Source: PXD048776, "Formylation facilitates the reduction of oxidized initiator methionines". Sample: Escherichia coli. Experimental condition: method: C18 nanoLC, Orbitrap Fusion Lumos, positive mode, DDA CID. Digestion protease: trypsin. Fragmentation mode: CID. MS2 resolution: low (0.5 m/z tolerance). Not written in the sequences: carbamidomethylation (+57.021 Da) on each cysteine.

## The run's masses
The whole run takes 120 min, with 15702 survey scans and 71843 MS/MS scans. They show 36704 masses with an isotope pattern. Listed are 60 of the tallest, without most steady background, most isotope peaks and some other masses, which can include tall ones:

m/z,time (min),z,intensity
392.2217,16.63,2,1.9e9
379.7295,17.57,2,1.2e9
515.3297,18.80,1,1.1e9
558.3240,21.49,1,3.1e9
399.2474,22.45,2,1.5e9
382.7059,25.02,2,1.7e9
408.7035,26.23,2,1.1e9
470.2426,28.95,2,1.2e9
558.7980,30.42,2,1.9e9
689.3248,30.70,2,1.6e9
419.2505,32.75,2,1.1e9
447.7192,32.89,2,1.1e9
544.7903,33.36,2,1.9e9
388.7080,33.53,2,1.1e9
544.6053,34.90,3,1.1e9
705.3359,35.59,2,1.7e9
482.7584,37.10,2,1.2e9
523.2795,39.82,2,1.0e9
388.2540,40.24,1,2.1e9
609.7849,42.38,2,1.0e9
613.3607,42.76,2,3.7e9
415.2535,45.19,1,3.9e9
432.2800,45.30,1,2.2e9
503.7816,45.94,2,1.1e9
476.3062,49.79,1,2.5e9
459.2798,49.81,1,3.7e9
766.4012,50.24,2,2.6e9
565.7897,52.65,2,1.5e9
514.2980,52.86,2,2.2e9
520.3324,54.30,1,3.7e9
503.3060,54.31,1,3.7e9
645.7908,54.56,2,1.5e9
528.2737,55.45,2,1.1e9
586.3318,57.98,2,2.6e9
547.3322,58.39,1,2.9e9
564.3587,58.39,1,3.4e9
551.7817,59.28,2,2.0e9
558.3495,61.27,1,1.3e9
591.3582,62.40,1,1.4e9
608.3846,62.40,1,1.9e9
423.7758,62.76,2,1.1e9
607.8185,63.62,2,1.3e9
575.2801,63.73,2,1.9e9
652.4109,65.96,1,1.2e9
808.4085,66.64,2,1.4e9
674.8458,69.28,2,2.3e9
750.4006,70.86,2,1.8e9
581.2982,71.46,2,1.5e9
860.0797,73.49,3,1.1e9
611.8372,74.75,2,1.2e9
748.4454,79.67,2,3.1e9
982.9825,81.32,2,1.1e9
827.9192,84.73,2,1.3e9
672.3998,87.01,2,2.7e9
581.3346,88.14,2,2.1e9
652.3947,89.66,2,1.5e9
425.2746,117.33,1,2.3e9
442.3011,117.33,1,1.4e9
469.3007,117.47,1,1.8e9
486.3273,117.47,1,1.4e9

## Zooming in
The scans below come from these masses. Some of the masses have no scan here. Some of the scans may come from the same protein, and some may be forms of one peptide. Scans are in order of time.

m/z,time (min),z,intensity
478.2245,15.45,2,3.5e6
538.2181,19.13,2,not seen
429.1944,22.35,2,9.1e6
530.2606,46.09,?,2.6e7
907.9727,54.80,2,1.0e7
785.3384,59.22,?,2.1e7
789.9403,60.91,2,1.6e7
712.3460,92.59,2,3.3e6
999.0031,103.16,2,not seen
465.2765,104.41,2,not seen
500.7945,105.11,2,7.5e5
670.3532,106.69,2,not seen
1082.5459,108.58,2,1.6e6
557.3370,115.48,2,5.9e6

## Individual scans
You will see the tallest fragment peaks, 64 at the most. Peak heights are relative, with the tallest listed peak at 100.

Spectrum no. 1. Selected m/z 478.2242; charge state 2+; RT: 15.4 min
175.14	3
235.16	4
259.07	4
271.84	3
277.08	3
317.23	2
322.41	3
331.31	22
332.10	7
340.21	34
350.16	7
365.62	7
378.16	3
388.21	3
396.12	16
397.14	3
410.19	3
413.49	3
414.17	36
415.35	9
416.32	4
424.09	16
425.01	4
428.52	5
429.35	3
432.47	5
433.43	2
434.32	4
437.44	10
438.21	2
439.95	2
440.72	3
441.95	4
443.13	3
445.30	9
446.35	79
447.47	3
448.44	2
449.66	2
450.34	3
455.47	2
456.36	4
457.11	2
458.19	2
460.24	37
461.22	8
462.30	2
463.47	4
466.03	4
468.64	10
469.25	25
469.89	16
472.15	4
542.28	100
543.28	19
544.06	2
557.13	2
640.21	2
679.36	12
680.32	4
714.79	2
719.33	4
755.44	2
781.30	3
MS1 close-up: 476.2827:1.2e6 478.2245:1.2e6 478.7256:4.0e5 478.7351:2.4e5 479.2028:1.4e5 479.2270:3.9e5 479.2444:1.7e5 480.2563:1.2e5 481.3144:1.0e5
Fragment matches: 542.28 is y6+, 414.17 is b3+, 340.21 is y7++, 469.25 is precursor-H2O++, 543.28 is y6+ 13C, 396.12 is b3-H2O+, 679.36 is y7+, 445.30 is y5+, 415.35 is b3+ 13C, 680.32 is y7+ 13C, 259.07 is b2-H2O+, 277.08 is b2+, 781.30 is b8+, 397.14 is b3-H2O+ 13C, 175.14 is y1+, 388.21 is y4+, 317.23 is y3+
Sequence: M(ox)EHPGAAAR (confidence 0.99)

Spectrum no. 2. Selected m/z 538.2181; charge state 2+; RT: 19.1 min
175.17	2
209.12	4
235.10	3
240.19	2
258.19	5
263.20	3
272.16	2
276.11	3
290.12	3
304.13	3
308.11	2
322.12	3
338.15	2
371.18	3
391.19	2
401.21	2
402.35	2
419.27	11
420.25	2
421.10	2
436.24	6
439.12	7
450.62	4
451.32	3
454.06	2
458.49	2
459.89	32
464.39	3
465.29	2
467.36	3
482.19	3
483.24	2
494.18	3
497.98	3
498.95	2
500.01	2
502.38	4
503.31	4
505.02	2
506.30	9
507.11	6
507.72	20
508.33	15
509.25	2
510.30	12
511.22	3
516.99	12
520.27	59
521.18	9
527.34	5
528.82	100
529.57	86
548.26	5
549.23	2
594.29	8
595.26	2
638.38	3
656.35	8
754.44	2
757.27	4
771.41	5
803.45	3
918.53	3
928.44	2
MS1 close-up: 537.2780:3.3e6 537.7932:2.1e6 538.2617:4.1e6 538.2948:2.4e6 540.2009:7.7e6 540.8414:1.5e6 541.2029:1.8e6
Fragment matches: 528.82 is precursor-H2O++, 594.29 is y5+, 757.27 is y6+, 304.13 is y2-H2O+, 482.19 is b4+, 322.12 is y2+, 928.44 is y8+, 175.17 is y1+, 595.26 is y5+ 13C
Sequence: FGNM(diox)SGQM(ox)R (confidence 0.75)

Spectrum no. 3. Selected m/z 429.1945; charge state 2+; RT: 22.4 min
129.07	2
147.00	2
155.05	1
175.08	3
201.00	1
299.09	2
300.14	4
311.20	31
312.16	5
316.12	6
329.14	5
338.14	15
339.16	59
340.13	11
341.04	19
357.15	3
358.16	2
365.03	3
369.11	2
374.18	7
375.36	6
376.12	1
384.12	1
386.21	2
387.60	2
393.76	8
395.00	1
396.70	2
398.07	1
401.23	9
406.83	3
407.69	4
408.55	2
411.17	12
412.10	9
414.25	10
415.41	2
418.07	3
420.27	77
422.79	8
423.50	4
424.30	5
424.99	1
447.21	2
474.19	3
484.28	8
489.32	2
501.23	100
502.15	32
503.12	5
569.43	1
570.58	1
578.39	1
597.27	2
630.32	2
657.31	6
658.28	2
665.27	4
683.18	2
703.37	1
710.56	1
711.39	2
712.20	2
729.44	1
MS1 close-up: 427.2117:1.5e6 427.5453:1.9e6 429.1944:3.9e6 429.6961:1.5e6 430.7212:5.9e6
Fragment matches: 501.23 is y3+, 420.27 is precursor-H2O++, 339.16 is b4-H2O+, 502.15 is y3+ 13C, 338.14 is y2+, 484.28 is y3-NH3+, 657.31 is y5+, 665.27 is b6-H2O+, 175.08 is y1+, 357.15 is b4+, 658.28 is y5+ 13C, 711.39 is y6-NH3+
Sequence: EAGVYM(diox)R (confidence 0.90)

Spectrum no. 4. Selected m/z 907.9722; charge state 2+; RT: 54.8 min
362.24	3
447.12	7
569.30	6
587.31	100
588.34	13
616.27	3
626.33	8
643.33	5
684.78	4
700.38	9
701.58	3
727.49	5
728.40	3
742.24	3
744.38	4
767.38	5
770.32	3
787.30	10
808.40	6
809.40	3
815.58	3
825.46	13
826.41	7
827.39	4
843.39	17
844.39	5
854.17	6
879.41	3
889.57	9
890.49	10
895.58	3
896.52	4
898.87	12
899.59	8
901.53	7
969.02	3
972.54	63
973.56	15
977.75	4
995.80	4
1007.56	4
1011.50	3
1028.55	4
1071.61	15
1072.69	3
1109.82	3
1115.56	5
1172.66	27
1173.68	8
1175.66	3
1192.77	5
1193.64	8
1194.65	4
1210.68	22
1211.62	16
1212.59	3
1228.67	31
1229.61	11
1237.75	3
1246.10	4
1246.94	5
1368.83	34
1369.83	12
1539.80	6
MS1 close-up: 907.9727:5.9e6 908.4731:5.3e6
Fragment matches: none
Sequence: no reliable match

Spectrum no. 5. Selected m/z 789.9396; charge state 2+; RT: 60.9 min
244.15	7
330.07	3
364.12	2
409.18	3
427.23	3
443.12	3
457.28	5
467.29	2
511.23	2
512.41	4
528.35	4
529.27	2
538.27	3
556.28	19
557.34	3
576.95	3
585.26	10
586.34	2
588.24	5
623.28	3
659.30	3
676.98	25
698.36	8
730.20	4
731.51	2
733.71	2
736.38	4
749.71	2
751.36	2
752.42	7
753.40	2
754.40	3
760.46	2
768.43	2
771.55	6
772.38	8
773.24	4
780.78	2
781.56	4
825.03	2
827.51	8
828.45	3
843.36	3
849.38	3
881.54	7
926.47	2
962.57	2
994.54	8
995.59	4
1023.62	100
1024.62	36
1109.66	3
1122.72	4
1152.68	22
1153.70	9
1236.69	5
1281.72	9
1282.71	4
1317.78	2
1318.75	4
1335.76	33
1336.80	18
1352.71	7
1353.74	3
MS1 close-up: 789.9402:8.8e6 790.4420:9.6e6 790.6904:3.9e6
Fragment matches: 1023.62 is y9+, 1024.62 is y9+ 13C, 1335.76 is b12+, 676.98 is y12++, 1152.68 is y10+, 556.28 is b5+, 1336.80 is b12+ 13C, 585.26 is y5+, 1281.72 is y11+, 1153.70 is y10+ 13C, 698.36 is y6+, 994.54 is b9+, 827.51 is y7+, 881.54 is b8+, 752.42 is b7+, 244.15 is y2+, 1352.71 is y12+, 1236.69 is b11+, 457.28 is y4+, 995.59 is b9+ 13C, 1122.72 is b10+, 1318.75 is b12-NH3+, 512.41 is y9++, 1282.71 is y11+ 13C, 528.35 is a5+, 427.23 is b4+, 1353.74 is y12+ 13C, 828.45 is y7+ 13C, 576.95 is y10++, 538.27 is b5-H2O+, 557.34 is b5+ 13C, 409.18 is b4-H2O+, 586.34 is y5+ 13C, 926.47 is y8+, 753.40 is b7+ 13C, 1317.78 is b12-H2O+
Sequence: LLAEEPVEIQNVPK (confidence 0.99)

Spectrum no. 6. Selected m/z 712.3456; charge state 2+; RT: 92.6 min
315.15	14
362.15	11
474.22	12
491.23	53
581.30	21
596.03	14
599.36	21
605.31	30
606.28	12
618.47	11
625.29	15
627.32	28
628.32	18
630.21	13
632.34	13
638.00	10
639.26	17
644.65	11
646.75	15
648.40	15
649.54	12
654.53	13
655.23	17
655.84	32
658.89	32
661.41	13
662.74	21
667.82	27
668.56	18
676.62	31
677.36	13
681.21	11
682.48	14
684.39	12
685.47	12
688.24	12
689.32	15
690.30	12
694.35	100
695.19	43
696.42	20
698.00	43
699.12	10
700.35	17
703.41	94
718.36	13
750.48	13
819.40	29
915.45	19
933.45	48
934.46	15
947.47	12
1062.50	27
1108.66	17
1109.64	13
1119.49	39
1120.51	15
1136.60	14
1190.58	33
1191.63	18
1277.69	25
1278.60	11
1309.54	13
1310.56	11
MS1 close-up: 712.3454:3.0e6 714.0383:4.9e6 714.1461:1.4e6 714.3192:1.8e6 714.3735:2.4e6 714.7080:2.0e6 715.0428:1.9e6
Fragment matches: 703.41 is precursor-H2O++, 491.23 is y5+, 933.45 is b9+, 1119.49 is b10+, 1190.58 is b11+, 605.31 is b5+, 819.40 is y9+, 1062.50 is y11+, 1277.69 is b12+, 915.45 is b9-H2O+, 1191.63 is b11+ 13C, 700.35 is y8-H2O+, 689.32 is b6-NH3+, 1120.51 is b10+ 13C, 934.46 is b9+ 13C, 718.36 is y8+, 661.41 is y7+, 947.47 is y10+, 688.24 is b6-H2O+, 606.28 is b5+ 13C, 362.15 is b3+, 1278.60 is b12+ 13C
Sequence: TFLDQTGGLWASGA (confidence 0.99)

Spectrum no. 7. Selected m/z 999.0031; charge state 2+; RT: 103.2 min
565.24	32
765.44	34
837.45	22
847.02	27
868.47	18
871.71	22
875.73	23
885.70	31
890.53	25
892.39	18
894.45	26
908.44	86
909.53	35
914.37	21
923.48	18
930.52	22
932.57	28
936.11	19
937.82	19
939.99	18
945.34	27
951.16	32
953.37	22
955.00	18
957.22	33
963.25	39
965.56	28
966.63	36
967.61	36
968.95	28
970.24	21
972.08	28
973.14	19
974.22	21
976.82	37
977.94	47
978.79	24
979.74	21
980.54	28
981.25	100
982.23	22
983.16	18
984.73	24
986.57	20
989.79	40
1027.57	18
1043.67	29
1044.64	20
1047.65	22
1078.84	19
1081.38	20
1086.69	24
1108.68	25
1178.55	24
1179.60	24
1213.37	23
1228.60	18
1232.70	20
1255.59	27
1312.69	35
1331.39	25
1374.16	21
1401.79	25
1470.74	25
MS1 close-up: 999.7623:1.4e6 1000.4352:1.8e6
Fragment matches: 989.79 is precursor-H2O++, 1312.69 is y11+, 765.44 is y6+, 565.24 is y4+, 885.70 is y16++, 1255.59 is y10+, 894.45 is y7+, 1470.74 is y13+, 1108.68 is y9+, 1232.70 is b12+
Sequence: NLVAEGTGFITETVFENR (confidence 0.70)

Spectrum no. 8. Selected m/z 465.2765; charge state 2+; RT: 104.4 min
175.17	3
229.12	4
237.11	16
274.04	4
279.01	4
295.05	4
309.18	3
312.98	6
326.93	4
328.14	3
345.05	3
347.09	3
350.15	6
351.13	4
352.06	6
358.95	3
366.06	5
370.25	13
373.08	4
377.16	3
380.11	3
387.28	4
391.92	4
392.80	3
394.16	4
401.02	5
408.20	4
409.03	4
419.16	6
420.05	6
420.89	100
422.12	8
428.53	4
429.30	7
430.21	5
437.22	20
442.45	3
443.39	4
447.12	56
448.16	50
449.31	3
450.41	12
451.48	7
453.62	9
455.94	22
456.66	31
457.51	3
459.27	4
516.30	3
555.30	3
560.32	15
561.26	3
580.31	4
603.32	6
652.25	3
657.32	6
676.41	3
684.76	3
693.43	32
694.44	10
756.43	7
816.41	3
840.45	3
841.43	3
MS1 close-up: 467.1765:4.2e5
Fragment matches: 693.43 is b7+, 456.66 is precursor-H2O++, 237.11 is y2+, 560.32 is y5+, 370.25 is b4+, 694.44 is b7+ 13C, 350.15 is y3+, 580.31 is b6+, 229.12 is a3+, 840.45 is b8+, 561.26 is y5+ 13C, 676.41 is b7-NH3+
Sequence: NAALPILFA (confidence 0.98)

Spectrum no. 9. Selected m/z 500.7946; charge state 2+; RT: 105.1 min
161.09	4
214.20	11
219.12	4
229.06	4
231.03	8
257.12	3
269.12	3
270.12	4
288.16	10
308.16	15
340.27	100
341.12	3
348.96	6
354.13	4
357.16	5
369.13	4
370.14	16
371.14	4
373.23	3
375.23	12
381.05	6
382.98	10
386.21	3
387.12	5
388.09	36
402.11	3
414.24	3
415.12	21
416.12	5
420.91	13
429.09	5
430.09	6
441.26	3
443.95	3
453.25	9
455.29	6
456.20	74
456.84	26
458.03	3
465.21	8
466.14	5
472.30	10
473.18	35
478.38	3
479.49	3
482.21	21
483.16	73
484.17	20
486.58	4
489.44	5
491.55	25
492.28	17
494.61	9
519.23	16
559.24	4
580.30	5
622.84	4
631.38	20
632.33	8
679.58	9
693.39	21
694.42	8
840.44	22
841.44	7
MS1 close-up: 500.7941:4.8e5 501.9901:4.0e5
Compared with scan 8, the neutral mass is about 71.04 Da heavier. The peaks in common include that scan's b4+, b6+, b7+ and b8+. Moved by the same mass: that scan's y2+ to 308.16 (y3+ here), y5+ to 631.38 (y6+ here).
Fragment matches: 840.44 is b8+, 693.39 is b7+, 631.38 is y6+, 370.14 is b4+, 308.16 is y3+, 694.42 is b7+ 13C, 632.33 is y6+ 13C, 841.44 is b8+ 13C, 580.30 is b6+, 161.09 is y2+, 371.14 is b4+ 13C, 229.06 is a3+, 257.12 is b3+
Sequence: NAALPILFAA (confidence 0.65)

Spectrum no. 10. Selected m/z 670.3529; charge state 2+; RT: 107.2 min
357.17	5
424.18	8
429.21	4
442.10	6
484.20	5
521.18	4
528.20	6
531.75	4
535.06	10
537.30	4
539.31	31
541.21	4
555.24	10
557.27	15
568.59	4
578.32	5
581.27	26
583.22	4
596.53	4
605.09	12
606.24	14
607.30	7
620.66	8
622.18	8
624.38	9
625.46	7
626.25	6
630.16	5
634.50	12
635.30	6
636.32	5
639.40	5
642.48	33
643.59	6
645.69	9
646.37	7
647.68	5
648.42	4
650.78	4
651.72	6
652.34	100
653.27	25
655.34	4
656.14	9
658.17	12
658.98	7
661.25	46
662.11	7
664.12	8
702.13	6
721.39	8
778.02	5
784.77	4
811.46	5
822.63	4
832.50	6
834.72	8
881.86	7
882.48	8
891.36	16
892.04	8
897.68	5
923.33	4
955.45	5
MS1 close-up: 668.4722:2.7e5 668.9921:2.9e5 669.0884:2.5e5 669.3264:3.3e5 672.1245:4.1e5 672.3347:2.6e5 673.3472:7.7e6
Fragment matches: none
Sequence: no peptide assigned

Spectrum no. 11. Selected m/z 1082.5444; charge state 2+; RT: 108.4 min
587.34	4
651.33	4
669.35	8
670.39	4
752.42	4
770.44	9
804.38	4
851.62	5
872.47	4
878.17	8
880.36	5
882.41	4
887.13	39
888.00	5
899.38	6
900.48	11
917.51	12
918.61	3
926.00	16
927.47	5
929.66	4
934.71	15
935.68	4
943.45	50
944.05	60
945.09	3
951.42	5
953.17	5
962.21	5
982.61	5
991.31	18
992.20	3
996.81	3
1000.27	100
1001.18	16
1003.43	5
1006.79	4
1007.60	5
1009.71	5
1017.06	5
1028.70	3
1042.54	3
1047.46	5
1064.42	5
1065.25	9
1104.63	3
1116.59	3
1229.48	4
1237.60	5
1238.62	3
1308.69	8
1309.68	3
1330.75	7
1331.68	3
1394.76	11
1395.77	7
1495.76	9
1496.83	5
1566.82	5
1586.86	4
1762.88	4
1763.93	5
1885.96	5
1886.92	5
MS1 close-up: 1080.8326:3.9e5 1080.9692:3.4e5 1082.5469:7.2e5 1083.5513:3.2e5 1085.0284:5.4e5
Fragment matches: 1394.76 is y12+, 770.44 is b8+, 1495.76 is y13+, 1308.69 is b13+, 669.35 is b7+, 1237.60 is b12+, 1886.92 is b18+ 13C, 1763.93 is y16+ 13C, 927.47 is y8+, 1496.83 is y13+ 13C, 1885.96 is b18+, 1566.82 is y14+, 651.33 is b7-H2O+, 1762.88 is y16+, 1586.86 is b15+, 752.42 is b8-H2O+, 670.39 is b7+ 13C, 1309.68 is b13+ 13C, 1238.62 is b12+ 13C
Sequence: TQTAPVATPQELADYDAIIF (confidence 0.90)

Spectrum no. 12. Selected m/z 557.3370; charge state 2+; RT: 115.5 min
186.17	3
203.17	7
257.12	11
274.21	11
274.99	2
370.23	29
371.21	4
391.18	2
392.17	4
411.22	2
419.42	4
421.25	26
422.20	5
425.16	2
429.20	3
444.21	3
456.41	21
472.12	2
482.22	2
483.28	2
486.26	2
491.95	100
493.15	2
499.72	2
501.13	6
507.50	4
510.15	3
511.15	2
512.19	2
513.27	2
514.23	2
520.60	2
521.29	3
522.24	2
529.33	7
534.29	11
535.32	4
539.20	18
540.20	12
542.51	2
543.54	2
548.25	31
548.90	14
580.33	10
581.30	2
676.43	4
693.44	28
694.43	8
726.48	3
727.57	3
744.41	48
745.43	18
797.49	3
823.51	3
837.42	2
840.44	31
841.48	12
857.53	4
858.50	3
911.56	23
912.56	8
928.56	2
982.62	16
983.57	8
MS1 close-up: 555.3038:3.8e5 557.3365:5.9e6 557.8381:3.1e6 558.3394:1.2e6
Relative to scan 8, this peptide measures about 184.12 Da heavier. The peaks in common include that scan's b4+, b6+, b7+ and b8+. Moved by the same mass: that scan's y2+ to 421.25 (y4+ here), y3+ to 534.29 (y5+ here), y5+ to 744.41 (y7+ here).
Fragment matches: 744.41 is y7+, 840.44 is b8+, 548.25 is precursor-H2O++, 370.23 is b4+, 693.44 is b7+, 421.25 is y4+, 911.56 is b9+, 745.43 is y7+ 13C, 982.62 is b10+, 841.48 is b8+ 13C, 274.21 is y3+, 257.12 is b3+, 534.29 is y5+, 580.33 is b6+, 983.57 is b10+ 13C, 912.56 is b9+ 13C, 694.43 is b7+ 13C, 203.17 is y2+, 422.20 is y4+ 13C, 857.53 is y8+, 371.21 is b4+ 13C, 676.43 is b7-NH3+, 535.32 is y5+ 13C, 823.51 is b8-NH3+, 726.48 is y7-H2O+, 858.50 is y8+ 13C, 581.30 is b6+ 13C, 928.56 is y9+
Sequence: NAALPILFAAL (confidence 0.99)

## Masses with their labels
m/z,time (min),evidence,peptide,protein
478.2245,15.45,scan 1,M(ox)EHPGAAAR,rplJ
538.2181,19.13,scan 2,FGNM(diox)SGQM(ox)R (uncertain),"wrbA (or a close relative), if the peptide is right"
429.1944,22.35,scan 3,EAGVYM(diox)R,rplJ
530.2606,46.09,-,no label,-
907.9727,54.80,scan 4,no label,-
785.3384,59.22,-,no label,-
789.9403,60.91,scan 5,LLAEEPVEIQNVPK,murA
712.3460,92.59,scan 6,TFLDQTGGLWASGA,wrbA (or a close relative)
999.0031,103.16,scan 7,NLVAEGTGFITETVFENR (uncertain),"murA, if the peptide is right"
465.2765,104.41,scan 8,NAALPILFA,murA
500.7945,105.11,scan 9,NAALPILFAA (uncertain),"murA, if the peptide is right"
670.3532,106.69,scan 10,no label,-
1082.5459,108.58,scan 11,TQTAPVATPQELADYDAIIF,wrbA
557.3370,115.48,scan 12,NAALPILFAAL,murA

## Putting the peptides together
- Scans 1 and 3: 2 peptides of Large ribosomal subunit protein uL10 (rplJ, P0A7J5). These scans cover residues 47-53 and 86-94 of its 165 residues.
- Scans 5, 8 and 12: 3 peptides of UDP-N-acetylglucosamine 1-carboxyvinyltransferase (murA, P0A749). These scans cover residues 23-46 of its 419 residues. Scans 7 and 9 may belong here too.
- Scans 6 and 11: 2 peptides of NAD(P)H dehydrogenase (quinone) (wrbA, P0A8G6). These scans cover residues 55-74 and 89-102 of its 198 residues. 1 of the peptides could also come from a close relative. Scan 2 may belong here too.